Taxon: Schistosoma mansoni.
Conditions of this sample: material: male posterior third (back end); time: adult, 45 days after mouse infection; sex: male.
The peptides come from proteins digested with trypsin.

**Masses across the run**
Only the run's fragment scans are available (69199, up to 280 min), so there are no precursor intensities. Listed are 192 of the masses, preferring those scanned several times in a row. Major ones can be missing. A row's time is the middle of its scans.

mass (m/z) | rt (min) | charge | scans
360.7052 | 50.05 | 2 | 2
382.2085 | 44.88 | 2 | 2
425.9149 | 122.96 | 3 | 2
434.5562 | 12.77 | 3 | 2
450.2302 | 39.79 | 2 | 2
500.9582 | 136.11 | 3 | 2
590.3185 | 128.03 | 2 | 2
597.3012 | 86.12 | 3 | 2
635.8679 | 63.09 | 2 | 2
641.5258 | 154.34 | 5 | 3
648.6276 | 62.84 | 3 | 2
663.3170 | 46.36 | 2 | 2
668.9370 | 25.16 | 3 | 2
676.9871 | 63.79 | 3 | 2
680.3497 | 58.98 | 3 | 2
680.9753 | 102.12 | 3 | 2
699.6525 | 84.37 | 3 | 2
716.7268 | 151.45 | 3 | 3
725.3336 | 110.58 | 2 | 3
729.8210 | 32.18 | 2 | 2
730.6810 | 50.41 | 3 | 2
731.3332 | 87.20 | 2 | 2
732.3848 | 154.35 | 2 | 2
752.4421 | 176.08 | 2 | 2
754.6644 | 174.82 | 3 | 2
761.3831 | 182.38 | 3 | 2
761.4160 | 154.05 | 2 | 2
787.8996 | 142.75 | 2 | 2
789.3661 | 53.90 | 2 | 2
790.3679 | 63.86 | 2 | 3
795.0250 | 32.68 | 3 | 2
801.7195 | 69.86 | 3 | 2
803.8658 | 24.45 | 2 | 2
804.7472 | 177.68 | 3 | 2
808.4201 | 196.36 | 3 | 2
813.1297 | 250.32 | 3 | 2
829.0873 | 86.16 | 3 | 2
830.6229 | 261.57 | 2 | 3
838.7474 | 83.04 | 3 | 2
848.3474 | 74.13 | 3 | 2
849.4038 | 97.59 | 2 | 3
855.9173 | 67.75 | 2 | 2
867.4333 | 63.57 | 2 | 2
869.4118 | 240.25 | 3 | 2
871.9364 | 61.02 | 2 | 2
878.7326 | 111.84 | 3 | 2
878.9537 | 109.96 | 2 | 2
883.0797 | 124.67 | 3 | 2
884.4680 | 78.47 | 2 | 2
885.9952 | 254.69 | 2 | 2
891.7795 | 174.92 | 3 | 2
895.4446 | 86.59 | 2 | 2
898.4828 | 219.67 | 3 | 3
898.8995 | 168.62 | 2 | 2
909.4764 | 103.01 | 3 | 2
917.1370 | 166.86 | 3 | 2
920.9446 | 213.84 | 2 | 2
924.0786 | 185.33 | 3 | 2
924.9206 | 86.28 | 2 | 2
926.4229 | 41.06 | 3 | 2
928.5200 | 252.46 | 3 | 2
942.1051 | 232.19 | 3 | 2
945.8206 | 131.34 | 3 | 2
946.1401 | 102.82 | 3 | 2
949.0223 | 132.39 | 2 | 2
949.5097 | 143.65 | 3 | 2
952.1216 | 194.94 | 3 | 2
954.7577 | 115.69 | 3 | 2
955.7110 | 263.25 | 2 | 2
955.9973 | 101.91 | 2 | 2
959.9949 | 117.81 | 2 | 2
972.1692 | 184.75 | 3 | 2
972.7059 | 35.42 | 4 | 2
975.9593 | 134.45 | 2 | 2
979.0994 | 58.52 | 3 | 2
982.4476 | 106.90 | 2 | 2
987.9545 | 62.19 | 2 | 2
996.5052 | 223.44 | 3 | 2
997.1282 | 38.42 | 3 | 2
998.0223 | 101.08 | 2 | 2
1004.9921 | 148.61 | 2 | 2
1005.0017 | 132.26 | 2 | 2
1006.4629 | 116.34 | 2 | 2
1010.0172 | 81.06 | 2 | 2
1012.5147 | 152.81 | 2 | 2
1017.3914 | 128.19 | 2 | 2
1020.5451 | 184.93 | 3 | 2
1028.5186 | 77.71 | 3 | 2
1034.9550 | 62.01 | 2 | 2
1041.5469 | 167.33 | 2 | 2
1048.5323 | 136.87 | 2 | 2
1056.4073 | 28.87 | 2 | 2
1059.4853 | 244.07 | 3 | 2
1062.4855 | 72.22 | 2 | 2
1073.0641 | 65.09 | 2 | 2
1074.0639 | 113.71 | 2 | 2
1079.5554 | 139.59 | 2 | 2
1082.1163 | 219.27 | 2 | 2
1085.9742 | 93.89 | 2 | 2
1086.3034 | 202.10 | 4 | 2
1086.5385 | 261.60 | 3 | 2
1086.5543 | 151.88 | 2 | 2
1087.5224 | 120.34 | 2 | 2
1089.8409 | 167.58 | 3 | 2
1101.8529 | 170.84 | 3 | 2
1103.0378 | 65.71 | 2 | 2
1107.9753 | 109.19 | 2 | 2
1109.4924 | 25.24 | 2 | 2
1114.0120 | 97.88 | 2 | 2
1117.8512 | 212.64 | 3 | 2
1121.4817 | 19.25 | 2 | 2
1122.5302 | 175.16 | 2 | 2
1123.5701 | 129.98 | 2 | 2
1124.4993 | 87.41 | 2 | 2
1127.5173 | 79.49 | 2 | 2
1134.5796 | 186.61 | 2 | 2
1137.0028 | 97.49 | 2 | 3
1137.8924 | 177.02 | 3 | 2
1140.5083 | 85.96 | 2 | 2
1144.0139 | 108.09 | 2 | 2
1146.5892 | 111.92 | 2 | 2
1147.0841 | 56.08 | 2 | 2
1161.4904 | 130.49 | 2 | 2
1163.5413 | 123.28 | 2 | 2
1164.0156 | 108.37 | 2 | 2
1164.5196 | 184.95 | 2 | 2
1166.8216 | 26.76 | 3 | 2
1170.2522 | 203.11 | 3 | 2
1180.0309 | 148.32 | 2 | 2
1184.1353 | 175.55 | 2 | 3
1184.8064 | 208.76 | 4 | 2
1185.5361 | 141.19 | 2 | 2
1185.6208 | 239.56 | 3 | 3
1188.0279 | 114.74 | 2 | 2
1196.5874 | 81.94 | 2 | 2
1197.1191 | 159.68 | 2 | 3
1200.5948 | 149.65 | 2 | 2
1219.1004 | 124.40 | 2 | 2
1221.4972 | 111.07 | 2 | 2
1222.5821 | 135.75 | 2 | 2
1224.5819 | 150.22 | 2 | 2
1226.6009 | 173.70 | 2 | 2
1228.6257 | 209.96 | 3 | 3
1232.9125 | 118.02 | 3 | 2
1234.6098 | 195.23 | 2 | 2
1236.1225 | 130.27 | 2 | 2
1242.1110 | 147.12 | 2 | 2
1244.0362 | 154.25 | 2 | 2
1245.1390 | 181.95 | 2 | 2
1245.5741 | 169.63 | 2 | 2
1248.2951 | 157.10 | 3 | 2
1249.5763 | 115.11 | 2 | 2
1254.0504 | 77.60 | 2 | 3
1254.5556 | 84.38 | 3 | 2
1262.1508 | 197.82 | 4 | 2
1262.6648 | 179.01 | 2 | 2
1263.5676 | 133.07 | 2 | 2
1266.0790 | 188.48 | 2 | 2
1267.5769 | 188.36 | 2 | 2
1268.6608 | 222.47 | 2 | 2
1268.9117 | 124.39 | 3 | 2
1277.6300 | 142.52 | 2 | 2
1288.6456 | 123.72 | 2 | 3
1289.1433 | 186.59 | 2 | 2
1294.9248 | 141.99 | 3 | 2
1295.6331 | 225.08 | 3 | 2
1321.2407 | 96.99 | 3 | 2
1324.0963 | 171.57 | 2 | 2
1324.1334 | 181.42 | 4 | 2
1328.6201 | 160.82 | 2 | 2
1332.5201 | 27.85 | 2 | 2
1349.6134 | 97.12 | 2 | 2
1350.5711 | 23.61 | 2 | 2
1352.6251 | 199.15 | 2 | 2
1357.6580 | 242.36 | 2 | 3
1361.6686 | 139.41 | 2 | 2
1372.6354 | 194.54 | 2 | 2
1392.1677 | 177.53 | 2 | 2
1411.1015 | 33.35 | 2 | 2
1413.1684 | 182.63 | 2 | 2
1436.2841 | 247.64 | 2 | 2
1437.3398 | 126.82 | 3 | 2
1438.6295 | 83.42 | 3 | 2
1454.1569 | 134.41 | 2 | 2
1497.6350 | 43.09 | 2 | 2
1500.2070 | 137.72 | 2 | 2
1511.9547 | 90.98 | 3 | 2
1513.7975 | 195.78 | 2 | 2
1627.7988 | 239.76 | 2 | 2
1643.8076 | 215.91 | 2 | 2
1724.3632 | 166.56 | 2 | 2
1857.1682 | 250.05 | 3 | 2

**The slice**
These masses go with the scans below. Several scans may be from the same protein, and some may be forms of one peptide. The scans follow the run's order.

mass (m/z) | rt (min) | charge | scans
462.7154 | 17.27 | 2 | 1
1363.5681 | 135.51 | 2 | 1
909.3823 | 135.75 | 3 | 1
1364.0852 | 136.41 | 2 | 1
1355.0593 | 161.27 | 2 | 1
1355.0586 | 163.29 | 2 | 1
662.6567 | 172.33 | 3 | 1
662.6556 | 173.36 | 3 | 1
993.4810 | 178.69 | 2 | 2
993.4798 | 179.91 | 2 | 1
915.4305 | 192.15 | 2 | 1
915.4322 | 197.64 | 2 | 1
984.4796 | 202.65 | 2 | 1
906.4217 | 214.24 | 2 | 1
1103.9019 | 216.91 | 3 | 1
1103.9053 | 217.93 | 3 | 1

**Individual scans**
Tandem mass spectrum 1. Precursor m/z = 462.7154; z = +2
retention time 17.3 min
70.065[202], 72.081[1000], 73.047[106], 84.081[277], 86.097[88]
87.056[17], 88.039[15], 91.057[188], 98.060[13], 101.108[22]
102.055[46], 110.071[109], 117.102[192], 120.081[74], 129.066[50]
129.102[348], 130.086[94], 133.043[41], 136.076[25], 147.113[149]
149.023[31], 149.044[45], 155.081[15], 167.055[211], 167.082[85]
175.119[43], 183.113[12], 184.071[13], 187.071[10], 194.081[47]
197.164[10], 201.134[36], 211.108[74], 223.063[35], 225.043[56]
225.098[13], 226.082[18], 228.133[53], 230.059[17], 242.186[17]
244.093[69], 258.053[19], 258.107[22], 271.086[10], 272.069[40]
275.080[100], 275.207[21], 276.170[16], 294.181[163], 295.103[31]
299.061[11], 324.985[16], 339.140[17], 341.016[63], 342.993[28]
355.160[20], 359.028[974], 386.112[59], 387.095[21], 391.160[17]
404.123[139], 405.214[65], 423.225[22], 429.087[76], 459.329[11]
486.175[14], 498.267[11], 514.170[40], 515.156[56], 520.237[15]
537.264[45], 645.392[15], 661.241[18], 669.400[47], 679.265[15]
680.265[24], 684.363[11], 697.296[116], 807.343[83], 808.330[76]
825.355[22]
Peptide matches:
1) VQC[Carbamidomethyl]NEFK (confidence 0.99)
Fragment matches: immonium V = 72.081; immonium K-NH3 = 84.081; immonium N = 87.056; immonium K = 101.108; immonium E = 102.055; immonium F = 120.081; y1-H2O = 129.102; y1-NH3 = 130.086; immonium C(cam) = 133.043; y1 = 147.113; b2-NH3 = 211.108; b2 = 228.133; y2-H2O = 276.170; y2 = 294.181; int C[Carbamidomethyl]NE-H2O = 386.112; int NEF = 391.160; int C[Carbamidomethyl]NE = 404.123; y3-H2O = 405.214; y3 = 423.225; y4-NH3 = 520.237; y4 = 537.264; y5-NH3 = 680.265; y5 = 697.296; y6-H2O = 807.343; y6-NH3 = 808.330; y6 = 825.355

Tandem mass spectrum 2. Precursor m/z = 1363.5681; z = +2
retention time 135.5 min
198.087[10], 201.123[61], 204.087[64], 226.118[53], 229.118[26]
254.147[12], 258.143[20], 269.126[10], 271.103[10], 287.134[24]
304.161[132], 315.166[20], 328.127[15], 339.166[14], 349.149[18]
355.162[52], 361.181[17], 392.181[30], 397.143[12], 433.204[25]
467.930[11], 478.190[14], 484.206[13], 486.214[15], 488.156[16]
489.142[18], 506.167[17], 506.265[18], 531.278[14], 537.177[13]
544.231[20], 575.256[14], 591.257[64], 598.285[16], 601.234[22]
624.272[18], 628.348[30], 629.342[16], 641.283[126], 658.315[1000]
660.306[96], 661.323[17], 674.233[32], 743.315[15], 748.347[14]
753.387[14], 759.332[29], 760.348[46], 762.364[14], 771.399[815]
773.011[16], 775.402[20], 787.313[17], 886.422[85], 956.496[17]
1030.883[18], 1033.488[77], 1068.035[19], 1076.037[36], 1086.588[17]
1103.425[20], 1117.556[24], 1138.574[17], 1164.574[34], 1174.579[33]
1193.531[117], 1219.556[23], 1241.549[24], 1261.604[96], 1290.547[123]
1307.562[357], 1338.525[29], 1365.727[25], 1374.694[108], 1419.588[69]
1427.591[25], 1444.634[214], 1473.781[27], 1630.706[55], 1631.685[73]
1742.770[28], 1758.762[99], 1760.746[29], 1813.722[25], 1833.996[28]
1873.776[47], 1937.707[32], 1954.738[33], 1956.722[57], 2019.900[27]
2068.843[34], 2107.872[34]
Peptide matches:
1) C[Carbamidomethyl]SGSGGISFDQWHNC[Carbamidomethyl]FDIPQEER (confidence 0.99)
Fragment matches: int IS = 201.123; int PQ = 226.118; int DI = 229.118; int GIS = 258.143; y2-NH3 = 287.134; y2 = 304.161; int SGGI = 315.166; int PQE = 355.162; y3 = 433.204; int SFDQ = 478.190; int PQEE = 484.206; b6-H2O = 488.156; b6 = 506.167; int NC[Carbamidomethyl]FD = 537.177; y4-NH3 = 544.231; b7-H2O = 601.234; y5-NH3 = 641.283; y5 = 658.315; y6-H2O = 753.387; y6 = 771.399; y7 = 886.422; y8 = 1033.488; y9 = 1193.531; y10-NH3 = 1290.547; y10 = 1307.562; b13 = 1419.588; y11-NH3 = 1427.591; y11 = 1444.634; y12 = 1630.706; y13 = 1758.762; y14 = 1873.776; b17-H2O = 1937.707; b18 = 2068.843; y16 = 2107.872

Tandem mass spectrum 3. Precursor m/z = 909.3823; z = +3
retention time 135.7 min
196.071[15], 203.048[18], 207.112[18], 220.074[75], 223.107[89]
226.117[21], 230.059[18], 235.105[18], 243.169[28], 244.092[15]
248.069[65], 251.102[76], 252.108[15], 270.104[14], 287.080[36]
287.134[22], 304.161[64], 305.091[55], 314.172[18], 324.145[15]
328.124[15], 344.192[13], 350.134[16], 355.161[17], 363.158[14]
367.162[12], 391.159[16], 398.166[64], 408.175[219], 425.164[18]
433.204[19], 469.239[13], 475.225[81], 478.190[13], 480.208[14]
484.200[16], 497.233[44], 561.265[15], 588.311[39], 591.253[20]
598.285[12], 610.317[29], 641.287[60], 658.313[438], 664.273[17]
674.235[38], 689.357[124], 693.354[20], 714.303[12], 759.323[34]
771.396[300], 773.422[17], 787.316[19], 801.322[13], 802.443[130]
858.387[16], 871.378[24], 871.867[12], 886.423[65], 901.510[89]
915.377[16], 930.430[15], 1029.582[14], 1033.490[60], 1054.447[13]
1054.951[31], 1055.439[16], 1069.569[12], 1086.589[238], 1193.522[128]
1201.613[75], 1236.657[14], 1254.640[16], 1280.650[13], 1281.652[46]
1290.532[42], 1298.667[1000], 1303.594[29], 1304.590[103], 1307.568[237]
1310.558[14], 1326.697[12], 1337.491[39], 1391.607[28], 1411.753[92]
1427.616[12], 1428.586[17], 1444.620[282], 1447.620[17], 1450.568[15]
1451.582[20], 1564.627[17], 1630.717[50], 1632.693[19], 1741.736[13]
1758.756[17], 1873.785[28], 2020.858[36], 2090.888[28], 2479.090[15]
Same neutral mass as scan 2, at another charge and at about the same time. Shared peaks include that scan's y7, y8, y9, y10, y11, y12, y13 and y14.
Peptide matches:
1) C[Carbamidomethyl]SGSGGISFDQWHNC[Carbamidomethyl]FDIPQEER (confidence 0.99)
Fragment matches: a2 = 220.074; b2-H2O = 230.059; b2 = 248.069; b3-H2O = 287.080; y2-NH3 = 287.134; y2 = 304.161; b3 = 305.091; int SFD = 350.134; int PQE = 355.161; int FDQ = 391.159; y3 = 433.204; int SFDQ = 478.190; int PQEE = 484.200; y4 = 561.265; y5-NH3 = 641.287; y5 = 658.313; y11-NH3++ = 714.303; y6 = 771.396; y13-NH3++ = 871.378; y7 = 886.423; y8 = 1033.490; y16++ = 1054.447; y16++ M+1 = 1054.951; y9 = 1193.522; y10-NH3 = 1290.532; y10 = 1307.568; y11 = 1444.620; y12 = 1630.717; y13-NH3 = 1741.736; y13 = 1758.756; y14 = 1873.785; y15 = 2020.858

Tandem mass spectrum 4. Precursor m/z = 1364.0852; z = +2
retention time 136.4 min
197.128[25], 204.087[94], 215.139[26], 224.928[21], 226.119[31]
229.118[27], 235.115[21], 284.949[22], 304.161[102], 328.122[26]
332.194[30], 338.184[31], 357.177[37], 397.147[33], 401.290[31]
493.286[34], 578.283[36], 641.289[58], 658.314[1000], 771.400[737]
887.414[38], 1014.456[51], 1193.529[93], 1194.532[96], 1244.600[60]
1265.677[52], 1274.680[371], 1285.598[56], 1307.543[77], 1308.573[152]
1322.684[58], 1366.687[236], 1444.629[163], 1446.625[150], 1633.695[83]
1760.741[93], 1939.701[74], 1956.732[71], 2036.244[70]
Peptide matches:
1) C[Carbamidomethyl]SGSGGISFDQWHNC[Carbamidomethyl]FDIPQEER with an M+1 precursor (confidence 0.60)
2) C[Carbamidomethyl]SGSGGISFDQWHN[Deamidated]C[Carbamidomethyl]FDIPQEER (confidence 0.15)
3) C[Carbamidomethyl]SGSGGISFDQ[Deamidated]WHNC[Carbamidomethyl]FDIPQEER (confidence 0.15)
Deamidation and a 13C precursor both add about 1 Da.
Fragment matches (top candidate): int PQ = 226.119; int DI = 229.118; y2 = 304.161; y5-NH3 = 641.289; y5 = 658.314; y6 = 771.400; y9 = 1193.529; y9 M+1 = 1194.532; y11 = 1444.629

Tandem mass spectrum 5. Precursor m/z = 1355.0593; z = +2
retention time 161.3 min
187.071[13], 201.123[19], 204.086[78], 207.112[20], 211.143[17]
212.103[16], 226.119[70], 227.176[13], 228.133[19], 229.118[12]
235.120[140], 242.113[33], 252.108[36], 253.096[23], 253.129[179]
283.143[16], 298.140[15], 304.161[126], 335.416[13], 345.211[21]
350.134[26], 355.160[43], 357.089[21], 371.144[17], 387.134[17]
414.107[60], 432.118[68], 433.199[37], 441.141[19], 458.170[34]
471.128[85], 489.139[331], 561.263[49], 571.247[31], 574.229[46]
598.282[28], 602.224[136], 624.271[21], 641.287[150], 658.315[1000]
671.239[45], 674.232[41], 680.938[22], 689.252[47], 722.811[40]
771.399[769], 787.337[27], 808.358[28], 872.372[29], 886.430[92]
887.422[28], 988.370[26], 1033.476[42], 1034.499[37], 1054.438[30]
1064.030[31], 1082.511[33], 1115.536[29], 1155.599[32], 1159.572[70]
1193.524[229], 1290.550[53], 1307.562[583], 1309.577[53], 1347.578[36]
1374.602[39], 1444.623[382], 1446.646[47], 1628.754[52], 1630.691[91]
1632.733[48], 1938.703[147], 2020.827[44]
Relative to scan 2, this peptide measures about 17.02 Da lighter. Shared peaks include scan 2's y5, y6, y7, y8, y9, y10, y11 and y12. Shifted by that mass: scan 2's b6 to 489.139.
Peptide matches:
1) C[Pyro-carbamidomethyl]SGSGGISFDQWHNC[Carbamidomethyl]FDIPQEER (confidence 0.70)
Fragment matches: int IS = 201.123; int IP = 211.143; int PQ = 226.119; int GGI = 228.133; int DI = 229.118; int HN = 252.108; y2 = 304.161; int SFD = 350.134; int PQE = 355.160; b4-H2O = 357.089; b5-H2O = 414.107; b5 = 432.118; y3 = 433.199; b6-H2O = 471.128; b6 = 489.139; y4 = 561.263; a7 = 574.229; b7 = 602.224; y5-NH3 = 641.287; y5 = 658.315; b8-H2O = 671.239; b8 = 689.252; y11++ = 722.811; y6 = 771.399; y7 = 886.430; y8 = 1033.476; y16++ = 1054.438; y9 = 1193.524; y10-NH3 = 1290.550; y10 = 1307.562; y11 = 1444.623; y12 = 1630.691; b17 = 1938.703; y15 = 2020.827

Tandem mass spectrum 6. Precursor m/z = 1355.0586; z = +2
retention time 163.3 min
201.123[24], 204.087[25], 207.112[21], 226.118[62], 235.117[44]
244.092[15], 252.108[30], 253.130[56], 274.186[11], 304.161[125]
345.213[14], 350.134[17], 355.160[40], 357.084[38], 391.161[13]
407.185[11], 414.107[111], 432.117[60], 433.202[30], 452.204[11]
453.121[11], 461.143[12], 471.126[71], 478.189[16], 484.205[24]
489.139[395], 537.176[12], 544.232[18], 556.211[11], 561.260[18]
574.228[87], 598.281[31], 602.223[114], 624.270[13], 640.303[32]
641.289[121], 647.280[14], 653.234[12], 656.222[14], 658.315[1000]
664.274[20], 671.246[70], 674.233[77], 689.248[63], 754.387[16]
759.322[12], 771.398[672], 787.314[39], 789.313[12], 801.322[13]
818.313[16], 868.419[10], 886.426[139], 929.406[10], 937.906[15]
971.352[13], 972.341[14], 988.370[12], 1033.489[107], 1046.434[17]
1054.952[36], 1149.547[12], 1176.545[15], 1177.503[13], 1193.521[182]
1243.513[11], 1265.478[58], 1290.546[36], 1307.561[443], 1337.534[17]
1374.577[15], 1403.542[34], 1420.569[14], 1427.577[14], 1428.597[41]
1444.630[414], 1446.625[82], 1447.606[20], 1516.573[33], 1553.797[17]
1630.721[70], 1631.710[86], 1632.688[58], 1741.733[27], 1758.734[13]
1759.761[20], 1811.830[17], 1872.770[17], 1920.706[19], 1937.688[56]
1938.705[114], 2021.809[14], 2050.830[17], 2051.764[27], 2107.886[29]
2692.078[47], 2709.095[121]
Relative to scan 2, this peptide measures about 17.02 Da lighter. Shared peaks include that scan's y7, y8, y9, y10, y11, y12, y13 and y16. Shifted by that mass: that scan's b6 to 489.139.
Peptide matches:
1) C[Pyro-carbamidomethyl]SGSGGISFDQWHNC[Carbamidomethyl]FDIPQEER (confidence 0.70)
Fragment matches: int IS = 201.123; int PQ = 226.118; int DQ = 244.092; int HN = 252.108; y2 = 304.161; int SFD = 350.134; int PQE = 355.160; b4-H2O = 357.084; int FDQ = 391.161; b5-H2O = 414.107; b5 = 432.117; y3 = 433.202; int QWH = 452.204; a6 = 461.143; b6-H2O = 471.126; int SFDQ = 478.189; int PQEE = 484.205; b6 = 489.139; int NC[Carbamidomethyl]FD = 537.176; y4-NH3 = 544.232; y4 = 561.260; a7 = 574.228; b7 = 602.223; y5-H2O = 640.303; y5-NH3 = 641.289; y5 = 658.315; b8-H2O = 671.246; b8 = 689.248; y6 = 771.398; b9-H2O = 818.313; y7-H2O = 868.419; y7 = 886.426; y8 = 1033.489; y9 = 1193.521; b12 = 1265.478; y10-NH3 = 1290.546; y10 = 1307.561; y11-NH3 = 1427.577; y11 = 1444.630; b14 = 1516.573; y12 = 1630.721; y13-NH3 = 1741.733; y13 = 1758.734; b17-H2O = 1920.706; b17 = 1938.705; b18 = 2051.764; y16 = 2107.886; parent = 2709.095

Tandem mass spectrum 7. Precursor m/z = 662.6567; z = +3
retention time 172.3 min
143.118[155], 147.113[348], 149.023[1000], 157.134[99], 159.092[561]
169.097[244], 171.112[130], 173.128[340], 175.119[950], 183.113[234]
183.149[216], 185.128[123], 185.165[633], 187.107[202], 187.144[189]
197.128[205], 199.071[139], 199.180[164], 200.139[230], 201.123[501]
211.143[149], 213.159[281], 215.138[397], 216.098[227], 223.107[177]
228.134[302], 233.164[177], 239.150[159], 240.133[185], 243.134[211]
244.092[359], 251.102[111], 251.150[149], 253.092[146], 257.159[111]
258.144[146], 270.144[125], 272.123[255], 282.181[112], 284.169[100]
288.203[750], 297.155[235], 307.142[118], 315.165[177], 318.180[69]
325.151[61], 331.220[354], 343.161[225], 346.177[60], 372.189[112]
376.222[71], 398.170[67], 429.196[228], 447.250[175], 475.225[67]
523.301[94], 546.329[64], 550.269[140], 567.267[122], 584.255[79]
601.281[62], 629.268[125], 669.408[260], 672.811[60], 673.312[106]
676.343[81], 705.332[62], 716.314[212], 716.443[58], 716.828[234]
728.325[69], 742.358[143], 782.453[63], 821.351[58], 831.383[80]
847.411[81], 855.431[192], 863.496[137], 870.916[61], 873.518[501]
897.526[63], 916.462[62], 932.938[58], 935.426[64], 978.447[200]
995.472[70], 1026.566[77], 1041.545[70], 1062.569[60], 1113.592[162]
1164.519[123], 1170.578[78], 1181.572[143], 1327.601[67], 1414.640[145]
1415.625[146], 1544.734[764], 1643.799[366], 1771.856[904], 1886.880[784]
Peptide matches:
1) VN[Deamidated]GAVISYWFC[Carbamidomethyl]ELDRR (confidence 0.98)
Fragment matches: immonium W = 159.092; y1 = 175.119; a2 = 187.107; int GAV = 228.134; int N[Deamidated]GA = 244.092; b3 = 272.123; a4 = 315.165; b4-H2O = 325.151; y2 = 331.220; b4 = 343.161; int ISYW = 550.269; y9++ = 672.811; y6-NH3 = 831.383; y15-NH3++ = 935.426; y7-NH3 = 978.447; y7 = 995.472; y8-NH3 = 1164.519; y11 = 1544.734; y12 = 1643.799; y14 = 1771.856; y15 = 1886.880

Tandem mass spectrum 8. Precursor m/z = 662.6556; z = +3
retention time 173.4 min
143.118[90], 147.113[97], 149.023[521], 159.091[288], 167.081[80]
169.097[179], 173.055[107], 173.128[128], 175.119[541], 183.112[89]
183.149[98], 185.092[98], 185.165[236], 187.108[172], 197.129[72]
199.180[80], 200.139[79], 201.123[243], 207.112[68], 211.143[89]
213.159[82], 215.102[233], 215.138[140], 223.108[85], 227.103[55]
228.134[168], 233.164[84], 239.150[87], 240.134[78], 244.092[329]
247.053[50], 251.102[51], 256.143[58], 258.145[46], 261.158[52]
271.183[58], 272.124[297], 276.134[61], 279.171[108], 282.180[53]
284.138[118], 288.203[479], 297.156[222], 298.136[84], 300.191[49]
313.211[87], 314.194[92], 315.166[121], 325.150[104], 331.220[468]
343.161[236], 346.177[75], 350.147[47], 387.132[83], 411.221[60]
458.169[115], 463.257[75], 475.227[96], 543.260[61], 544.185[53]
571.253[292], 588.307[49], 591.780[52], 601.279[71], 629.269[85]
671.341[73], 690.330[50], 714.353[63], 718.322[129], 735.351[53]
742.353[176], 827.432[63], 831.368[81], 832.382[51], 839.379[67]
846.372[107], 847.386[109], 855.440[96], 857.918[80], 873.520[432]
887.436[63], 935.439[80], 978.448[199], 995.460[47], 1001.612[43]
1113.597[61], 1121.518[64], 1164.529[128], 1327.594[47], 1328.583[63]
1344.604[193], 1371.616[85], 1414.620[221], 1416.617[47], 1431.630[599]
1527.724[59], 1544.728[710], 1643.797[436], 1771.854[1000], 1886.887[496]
The same precursor as scan 7. Recurring here: scan 7's b3, b4, y1, y2, y11, y12, y14 and y15.
Peptide matches:
1) VN[Deamidated]GAVISYWFC[Carbamidomethyl]ELDRR (confidence 0.98)
Fragment matches: immonium W = 159.091; int N[Deamidated]G = 173.055; int IS-CO = 173.128; y1 = 175.119; int IS-H2O = 183.112; int VI-CO = 185.165; a2 = 187.108; int IS = 201.123; int VI = 213.159; b2 = 215.102; int SY-CO = 223.108; int GAV = 228.134; int N[Deamidated]GA = 244.092; int SY = 251.102; b3 = 272.124; int VIS-H2O = 282.180; int VIS = 300.191; y2-H2O = 313.211; y2-NH3 = 314.194; a4 = 315.166; b4-H2O = 325.150; y2 = 331.220; b4 = 343.161; int YW = 350.147; int VISY = 463.257; y5-NH3 = 671.341; y13++ = 857.918; y15-NH3++ = 935.439; y7-NH3 = 978.448; b10-NH3 = 1121.518; y8-NH3 = 1164.529; y9-NH3 = 1327.594; y9 = 1344.604; y10-NH3 = 1414.620; y11 = 1544.728; y12 = 1643.797; y14 = 1771.854; y15 = 1886.887

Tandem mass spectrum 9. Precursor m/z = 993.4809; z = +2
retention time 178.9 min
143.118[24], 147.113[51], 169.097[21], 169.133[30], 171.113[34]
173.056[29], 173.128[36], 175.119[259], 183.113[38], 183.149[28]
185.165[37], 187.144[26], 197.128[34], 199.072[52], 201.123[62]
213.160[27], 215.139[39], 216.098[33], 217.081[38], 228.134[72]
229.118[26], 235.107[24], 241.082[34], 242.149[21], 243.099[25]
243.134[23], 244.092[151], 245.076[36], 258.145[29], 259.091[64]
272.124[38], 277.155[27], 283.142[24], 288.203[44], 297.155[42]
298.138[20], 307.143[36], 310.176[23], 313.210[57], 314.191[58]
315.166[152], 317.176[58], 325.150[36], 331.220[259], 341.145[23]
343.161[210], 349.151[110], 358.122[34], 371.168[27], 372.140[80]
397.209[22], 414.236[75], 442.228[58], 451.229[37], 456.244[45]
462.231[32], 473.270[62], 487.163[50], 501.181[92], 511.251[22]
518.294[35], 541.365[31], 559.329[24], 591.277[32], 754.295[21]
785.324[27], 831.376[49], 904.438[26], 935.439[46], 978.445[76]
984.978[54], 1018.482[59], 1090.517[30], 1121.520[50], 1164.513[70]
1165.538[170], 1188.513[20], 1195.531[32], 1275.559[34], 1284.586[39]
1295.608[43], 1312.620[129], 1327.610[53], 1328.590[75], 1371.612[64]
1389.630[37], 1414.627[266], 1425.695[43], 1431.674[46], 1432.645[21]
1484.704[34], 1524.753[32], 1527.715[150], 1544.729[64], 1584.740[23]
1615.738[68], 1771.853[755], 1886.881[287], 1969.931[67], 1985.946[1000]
Same neutral mass as scan 7, at another charge, but 7 min later. The peaks in common include that scan's b3, b4, y1, y2, y11, y14 and y15.
Peptide matches:
1) VN[Deamidated]GAVISYWFC[Carbamidomethyl]ELDRR (confidence 0.99)
Fragment matches: y1 = 175.119; int GAV = 228.134; int N[Deamidated]GA = 244.092; b3 = 272.124; y2-H2O = 313.210; y2-NH3 = 314.191; a4 = 315.166; b4-H2O = 325.150; y2 = 331.220; b4 = 343.161; a5 = 414.236; b5 = 442.228; y4 = 559.329; y8++ = 591.277; y6-NH3 = 831.376; y15-NH3++ = 935.439; y7-NH3 = 978.445; b10-NH3 = 1121.520; y8-NH3 = 1164.513; y10-NH3 = 1414.627; y11-NH3 = 1527.715; y11 = 1544.729; y14 = 1771.853; y15 = 1886.881; parent = 1985.946

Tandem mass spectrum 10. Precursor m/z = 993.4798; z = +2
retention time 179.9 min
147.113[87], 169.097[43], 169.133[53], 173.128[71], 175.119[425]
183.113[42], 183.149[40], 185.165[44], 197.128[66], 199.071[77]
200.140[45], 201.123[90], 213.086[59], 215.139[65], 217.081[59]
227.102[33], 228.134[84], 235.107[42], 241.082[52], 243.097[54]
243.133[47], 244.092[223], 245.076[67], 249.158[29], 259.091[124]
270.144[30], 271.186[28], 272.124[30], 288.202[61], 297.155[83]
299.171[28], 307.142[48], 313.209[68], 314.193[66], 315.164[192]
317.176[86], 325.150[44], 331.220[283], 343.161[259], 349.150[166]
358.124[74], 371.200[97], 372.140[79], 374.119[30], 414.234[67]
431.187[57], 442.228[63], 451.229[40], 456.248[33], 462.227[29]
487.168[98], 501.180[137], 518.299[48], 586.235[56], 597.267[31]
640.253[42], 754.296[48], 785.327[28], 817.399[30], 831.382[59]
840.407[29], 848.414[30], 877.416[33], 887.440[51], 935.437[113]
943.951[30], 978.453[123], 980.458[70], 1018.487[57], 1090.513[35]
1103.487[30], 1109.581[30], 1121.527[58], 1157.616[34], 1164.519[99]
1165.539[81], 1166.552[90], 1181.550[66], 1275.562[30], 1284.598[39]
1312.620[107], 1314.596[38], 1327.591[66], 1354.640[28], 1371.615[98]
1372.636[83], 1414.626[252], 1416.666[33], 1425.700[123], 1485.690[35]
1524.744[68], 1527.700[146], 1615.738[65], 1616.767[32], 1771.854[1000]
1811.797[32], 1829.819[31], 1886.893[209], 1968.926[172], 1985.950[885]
Same neutral mass as scan 8, at another charge, but 7 min later. The peaks in common include scan 8's b3, b4, y1, y2, y14 and y15.
Peptide matches:
1) VN[Deamidated]GAVISYWFC[Carbamidomethyl]ELDRR (confidence 0.99)
Fragment matches: y1 = 175.119; int GAV = 228.134; int N[Deamidated]GA = 244.092; b3 = 272.124; y2-H2O = 313.209; y2-NH3 = 314.193; a4 = 315.164; b4-H2O = 325.150; y2 = 331.220; b4 = 343.161; a5 = 414.234; b5 = 442.228; y6-NH3 = 831.382; y15-NH3++ = 935.437; y15++ = 943.951; y7-NH3 = 978.453; b10-NH3 = 1121.527; y8-NH3 = 1164.519; y8 = 1181.550; y9-NH3 = 1327.591; y10-NH3 = 1414.626; y11-NH3 = 1527.700; y14 = 1771.854; y15 = 1886.893; parent = 1985.950

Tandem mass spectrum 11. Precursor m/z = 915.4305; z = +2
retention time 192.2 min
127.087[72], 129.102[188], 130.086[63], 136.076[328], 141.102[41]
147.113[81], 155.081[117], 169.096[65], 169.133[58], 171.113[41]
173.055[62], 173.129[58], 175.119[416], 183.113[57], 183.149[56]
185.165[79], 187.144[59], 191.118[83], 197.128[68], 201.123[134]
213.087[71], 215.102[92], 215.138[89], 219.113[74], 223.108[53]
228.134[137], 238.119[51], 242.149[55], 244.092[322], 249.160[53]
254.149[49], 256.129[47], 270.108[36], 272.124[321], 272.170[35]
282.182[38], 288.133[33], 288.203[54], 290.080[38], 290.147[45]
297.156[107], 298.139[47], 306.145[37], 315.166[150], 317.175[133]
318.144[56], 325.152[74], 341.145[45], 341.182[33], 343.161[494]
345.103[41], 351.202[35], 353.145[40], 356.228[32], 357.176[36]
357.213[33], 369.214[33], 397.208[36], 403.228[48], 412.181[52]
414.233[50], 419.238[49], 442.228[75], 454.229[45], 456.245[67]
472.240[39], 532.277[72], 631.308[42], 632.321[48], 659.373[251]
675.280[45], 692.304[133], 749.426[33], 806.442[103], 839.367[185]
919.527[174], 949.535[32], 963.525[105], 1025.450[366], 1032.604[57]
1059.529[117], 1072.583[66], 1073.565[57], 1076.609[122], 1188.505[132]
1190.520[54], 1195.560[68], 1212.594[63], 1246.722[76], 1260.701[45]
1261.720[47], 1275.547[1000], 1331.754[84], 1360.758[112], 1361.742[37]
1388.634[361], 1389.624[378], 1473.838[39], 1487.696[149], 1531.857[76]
Compared with scan 8, the neutral mass is about 156.10 Da lighter. Recurring here: scan 8's b2, b3, b4 and y1. Shifted by that mass: scan 8's y9 to 1188.505 (y8 here), y11 to 1388.634 (y10 here), y12 to 1487.696 (y11 here).
Peptide matches:
1) VN[Deamidated]GAVISYWFC[Carbamidomethyl]ELDR (confidence 0.99)
Fragment matches: immonium Y = 136.076; int AV = 171.113; int N[Deamidated]G = 173.055; int IS-CO = 173.129; y1 = 175.119; int IS-H2O = 183.113; int IS = 201.123; b2 = 215.102; int GAV = 228.134; int N[Deamidated]GA = 244.092; b3 = 272.124; int C[Carbamidomethyl]E = 290.080; y2 = 290.147; a4 = 315.166; b4-H2O = 325.152; b4 = 343.161; y3 = 403.228; a5 = 414.233; b5 = 442.228; y4 = 532.277; y5-NH3 = 675.280; y5 = 692.304; y6 = 839.367; y7 = 1025.450; y8 = 1188.505; y9 = 1275.547; y10 = 1388.634; y11 = 1487.696

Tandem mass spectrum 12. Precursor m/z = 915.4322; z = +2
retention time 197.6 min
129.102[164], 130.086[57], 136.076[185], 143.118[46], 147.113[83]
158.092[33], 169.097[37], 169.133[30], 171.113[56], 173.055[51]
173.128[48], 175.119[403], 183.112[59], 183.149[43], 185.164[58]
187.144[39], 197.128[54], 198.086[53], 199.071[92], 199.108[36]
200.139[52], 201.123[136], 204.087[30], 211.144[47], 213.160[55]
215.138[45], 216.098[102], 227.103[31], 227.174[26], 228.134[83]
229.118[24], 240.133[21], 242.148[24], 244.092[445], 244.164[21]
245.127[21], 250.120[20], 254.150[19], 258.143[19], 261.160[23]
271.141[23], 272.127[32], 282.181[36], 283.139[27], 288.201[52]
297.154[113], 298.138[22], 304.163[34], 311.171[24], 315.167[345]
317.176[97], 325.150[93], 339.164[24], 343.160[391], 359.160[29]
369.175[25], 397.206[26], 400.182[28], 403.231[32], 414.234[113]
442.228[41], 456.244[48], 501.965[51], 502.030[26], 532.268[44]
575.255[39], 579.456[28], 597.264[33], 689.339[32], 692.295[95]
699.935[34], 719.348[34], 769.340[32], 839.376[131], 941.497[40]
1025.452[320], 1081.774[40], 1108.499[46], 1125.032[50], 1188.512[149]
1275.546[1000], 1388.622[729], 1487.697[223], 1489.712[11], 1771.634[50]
The same precursor as scan 11, but 5 min later. The peaks in common include scan 11's y4, y5, y6, y7, y8, y9, y10 and y11.
Peptide matches:
1) VN[Deamidated]GAVISYWFC[Carbamidomethyl]ELDR (confidence 0.98)
Fragment matches: immonium Y = 136.076; int AV-CO = 143.118; y1-NH3 = 158.092; int AV = 171.113; int N[Deamidated]G = 173.055; int IS-CO = 173.128; y1 = 175.119; int IS-H2O = 183.112; int VI-CO = 185.164; int IS = 201.123; int VI = 213.160; int GAV = 228.134; int LD = 229.118; int N[Deamidated]GA = 244.092; b3 = 272.127; a4 = 315.167; b4-H2O = 325.150; b4 = 343.160; y3 = 403.231; a5 = 414.234; b5 = 442.228; y4 = 532.268; y5 = 692.295; y6 = 839.376; y7 = 1025.452; y8 = 1188.512; y9 = 1275.546; y10 = 1388.622; y11 = 1487.697

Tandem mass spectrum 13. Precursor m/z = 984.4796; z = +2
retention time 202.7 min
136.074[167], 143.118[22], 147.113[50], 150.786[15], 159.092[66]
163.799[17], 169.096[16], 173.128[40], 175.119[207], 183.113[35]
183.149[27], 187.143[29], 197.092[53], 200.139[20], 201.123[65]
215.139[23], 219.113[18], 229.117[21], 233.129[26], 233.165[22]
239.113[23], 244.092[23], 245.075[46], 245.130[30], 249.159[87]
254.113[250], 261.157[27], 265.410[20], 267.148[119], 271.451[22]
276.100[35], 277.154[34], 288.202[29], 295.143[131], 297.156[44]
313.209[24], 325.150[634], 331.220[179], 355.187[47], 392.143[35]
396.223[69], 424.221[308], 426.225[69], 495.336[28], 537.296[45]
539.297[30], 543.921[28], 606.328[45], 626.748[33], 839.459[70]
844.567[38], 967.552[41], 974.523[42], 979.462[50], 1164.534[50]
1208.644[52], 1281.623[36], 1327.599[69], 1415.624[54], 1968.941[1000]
Peptide matches:
1) VN[Ammonia-loss]GAVISYWFC[Carbamidomethyl]ELDRR (confidence 0.40)
Fragment matches: immonium Y = 136.074; immonium W = 159.092; a2 = 169.096; int IS-CO = 173.128; y1 = 175.119; int IS-H2O = 183.113; b2 = 197.092; int IS = 201.123; int LD = 229.117; b3 = 254.113; a4 = 297.156; y2-H2O = 313.209; b4 = 325.150; y2 = 331.220; a5 = 396.223; b5 = 424.221; b6 = 537.296; b7-H2O = 606.328; y8-NH3 = 1164.534; y9-NH3 = 1327.599

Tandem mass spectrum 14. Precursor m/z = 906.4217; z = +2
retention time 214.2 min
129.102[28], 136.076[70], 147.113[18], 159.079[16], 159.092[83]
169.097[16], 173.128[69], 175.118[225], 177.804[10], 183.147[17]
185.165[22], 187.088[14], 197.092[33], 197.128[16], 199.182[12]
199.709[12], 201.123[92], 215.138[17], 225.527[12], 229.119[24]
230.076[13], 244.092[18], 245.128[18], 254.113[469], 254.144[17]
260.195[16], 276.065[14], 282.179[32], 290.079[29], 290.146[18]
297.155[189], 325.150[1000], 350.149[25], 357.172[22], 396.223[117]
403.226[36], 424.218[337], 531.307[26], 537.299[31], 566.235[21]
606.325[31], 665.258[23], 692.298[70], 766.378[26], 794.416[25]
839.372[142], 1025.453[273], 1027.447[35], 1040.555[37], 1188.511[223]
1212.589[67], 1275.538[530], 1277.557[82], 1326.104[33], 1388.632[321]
Compared with scan 11, the neutral mass is about 18.02 Da lighter. The peaks in common include that scan's y2, y3, y5, y6, y7, y8, y9 and y10. Shifted by that mass: that scan's b3 to 254.113, b4 to 325.150, b5 to 424.218.
Peptide matches:
1) VN[Ammonia-loss]GAVISYWFC[Carbamidomethyl]ELDR (confidence 0.75)
Fragment matches: immonium Y = 136.076; immonium W = 159.092; a2 = 169.097; int IS-CO = 173.128; y1 = 175.118; b2 = 197.092; int IS = 201.123; int LD = 229.119; b3 = 254.113; int C[Carbamidomethyl]E = 290.079; y2 = 290.146; a4 = 297.155; b4 = 325.150; int YW = 350.149; a5 = 396.223; y3 = 403.226; b5 = 424.218; b6 = 537.299; b7-H2O = 606.325; y5 = 692.298; y6 = 839.372; y7 = 1025.453; y8 = 1188.511; y9 = 1275.538; y10 = 1388.632

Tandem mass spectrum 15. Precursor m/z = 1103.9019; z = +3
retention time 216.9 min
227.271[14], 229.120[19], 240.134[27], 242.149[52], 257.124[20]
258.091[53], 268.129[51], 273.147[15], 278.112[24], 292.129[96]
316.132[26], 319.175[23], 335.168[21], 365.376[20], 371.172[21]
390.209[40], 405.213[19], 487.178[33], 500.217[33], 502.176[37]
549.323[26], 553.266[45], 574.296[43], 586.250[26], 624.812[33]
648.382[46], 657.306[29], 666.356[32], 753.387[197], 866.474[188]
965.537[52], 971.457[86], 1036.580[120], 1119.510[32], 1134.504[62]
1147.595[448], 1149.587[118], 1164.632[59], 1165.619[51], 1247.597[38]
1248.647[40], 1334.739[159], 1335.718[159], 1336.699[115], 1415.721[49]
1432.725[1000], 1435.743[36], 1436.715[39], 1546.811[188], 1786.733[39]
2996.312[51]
Peptide matches:
1) GSLQQDDLNYLYQLLLPSTPC[Carbamidomethyl]LEVFINR (confidence 0.90)
Fragment matches: int DL = 229.120; b3-H2O = 240.134; int LQ = 242.149; int QQ = 257.124; int PC[Carbamidomethyl] = 258.091; int NY = 278.112; int YQ = 292.129; int PC[Carbamidomethyl]L = 371.172; int LYQ = 405.213; int QQDD = 487.178; int PC[Carbamidomethyl]LE = 500.217; y4 = 549.323; y9++ = 574.296; y10++ = 624.812; y5 = 648.382; b9 = 971.457; b10 = 1134.504; y9 = 1147.595; b11 = 1247.597; y10 = 1248.647; y12-NH3 = 1415.721; y12 = 1432.725

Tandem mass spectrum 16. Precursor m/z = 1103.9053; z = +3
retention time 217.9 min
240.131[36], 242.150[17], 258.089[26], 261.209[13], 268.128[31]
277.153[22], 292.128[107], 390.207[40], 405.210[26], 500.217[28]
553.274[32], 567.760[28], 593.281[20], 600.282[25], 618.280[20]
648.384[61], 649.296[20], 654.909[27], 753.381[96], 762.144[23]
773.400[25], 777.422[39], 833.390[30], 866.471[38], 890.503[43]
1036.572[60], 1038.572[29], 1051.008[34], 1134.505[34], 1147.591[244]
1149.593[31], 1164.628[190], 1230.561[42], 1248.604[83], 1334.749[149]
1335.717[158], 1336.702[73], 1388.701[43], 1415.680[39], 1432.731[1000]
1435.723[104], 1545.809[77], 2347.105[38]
Same precursor as scan 15. Recurring here: scan 15's b10, y5, y9 and y12.
Peptide matches:
1) GSLQQDDLNYLYQLLLPSTPC[Carbamidomethyl]LEVFINR (confidence 0.90)
Fragment matches: b3-H2O = 240.131; int LQ = 242.150; int PC[Carbamidomethyl] = 258.089; int YL = 277.153; int YQ = 292.128; int LYQ = 405.210; int PC[Carbamidomethyl]LE = 500.217; y5 = 648.384; y13++ = 773.400; y6 = 777.422; y7 = 890.503; b10 = 1134.505; y9 = 1147.591; b11-NH3 = 1230.561; y12-NH3 = 1415.680; y12 = 1432.731; y13 = 1545.809

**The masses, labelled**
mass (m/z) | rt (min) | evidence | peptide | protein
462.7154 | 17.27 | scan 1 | VQC[Carbamidomethyl]NEFK | SPARC_Ca_bdg domain-containing protein (A0A3Q0KSU7)
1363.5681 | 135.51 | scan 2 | C[Carbamidomethyl]SGSGGISFDQWHNC[Carbamidomethyl]FDIPQEER | SPARC_Ca_bdg domain-containing protein (A0A3Q0KSU7)
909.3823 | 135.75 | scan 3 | C[Carbamidomethyl]SGSGGISFDQWHNC[Carbamidomethyl]FDIPQEER | SPARC_Ca_bdg domain-containing protein (A0A3Q0KSU7)
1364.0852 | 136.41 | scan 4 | C[Carbamidomethyl]SGSGGISFDQWHNC[Carbamidomethyl]FDIPQEER with an M+1 precursor (uncertain) | SPARC_Ca_bdg domain-containing protein (A0A3Q0KSU7)
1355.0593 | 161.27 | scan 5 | C[Pyro-carbamidomethyl]SGSGGISFDQWHNC[Carbamidomethyl]FDIPQEER (uncertain) | SPARC_Ca_bdg domain-containing protein (A0A3Q0KSU7), if the peptide is right
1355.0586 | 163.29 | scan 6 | C[Pyro-carbamidomethyl]SGSGGISFDQWHNC[Carbamidomethyl]FDIPQEER (uncertain) | SPARC_Ca_bdg domain-containing protein (A0A3Q0KSU7), if the peptide is right
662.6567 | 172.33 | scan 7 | VN[Deamidated]GAVISYWFC[Carbamidomethyl]ELDRR | SPARC_Ca_bdg domain-containing protein (A0A3Q0KSU7)
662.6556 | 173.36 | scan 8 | VN[Deamidated]GAVISYWFC[Carbamidomethyl]ELDRR | SPARC_Ca_bdg domain-containing protein (A0A3Q0KSU7)
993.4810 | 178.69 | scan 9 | VN[Deamidated]GAVISYWFC[Carbamidomethyl]ELDRR | SPARC_Ca_bdg domain-containing protein (A0A3Q0KSU7)
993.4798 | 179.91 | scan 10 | VN[Deamidated]GAVISYWFC[Carbamidomethyl]ELDRR | SPARC_Ca_bdg domain-containing protein (A0A3Q0KSU7)
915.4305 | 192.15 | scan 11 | VN[Deamidated]GAVISYWFC[Carbamidomethyl]ELDR | SPARC_Ca_bdg domain-containing protein (A0A3Q0KSU7)
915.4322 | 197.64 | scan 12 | VN[Deamidated]GAVISYWFC[Carbamidomethyl]ELDR | SPARC_Ca_bdg domain-containing protein (A0A3Q0KSU7)
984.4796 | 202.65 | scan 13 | VN[Ammonia-loss]GAVISYWFC[Carbamidomethyl]ELDRR (only a guess) | SPARC_Ca_bdg domain-containing protein (A0A3Q0KSU7), if the peptide is right
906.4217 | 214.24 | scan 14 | VN[Ammonia-loss]GAVISYWFC[Carbamidomethyl]ELDR (uncertain) | SPARC_Ca_bdg domain-containing protein (A0A3Q0KSU7), if the peptide is right
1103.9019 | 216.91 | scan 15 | GSLQQDDLNYLYQLLLPSTPC[Carbamidomethyl]LEVFINR | SPARC_Ca_bdg domain-containing protein (A0A3Q0KSU7)
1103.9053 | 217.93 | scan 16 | GSLQQDDLNYLYQLLLPSTPC[Carbamidomethyl]LEVFINR | SPARC_Ca_bdg domain-containing protein (A0A3Q0KSU7)

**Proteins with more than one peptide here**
- Scans 1, 2, 3, 4, 7, 8, 9, 10, 11, 12, 15 and 16: 5 peptides of SPARC_Ca_bdg domain-containing protein (A0A3Q0KSU7). These scans cover residues 185-200 and 203-260 of its 260 residues. Scans 5, 6, 13 and 14 may belong here too.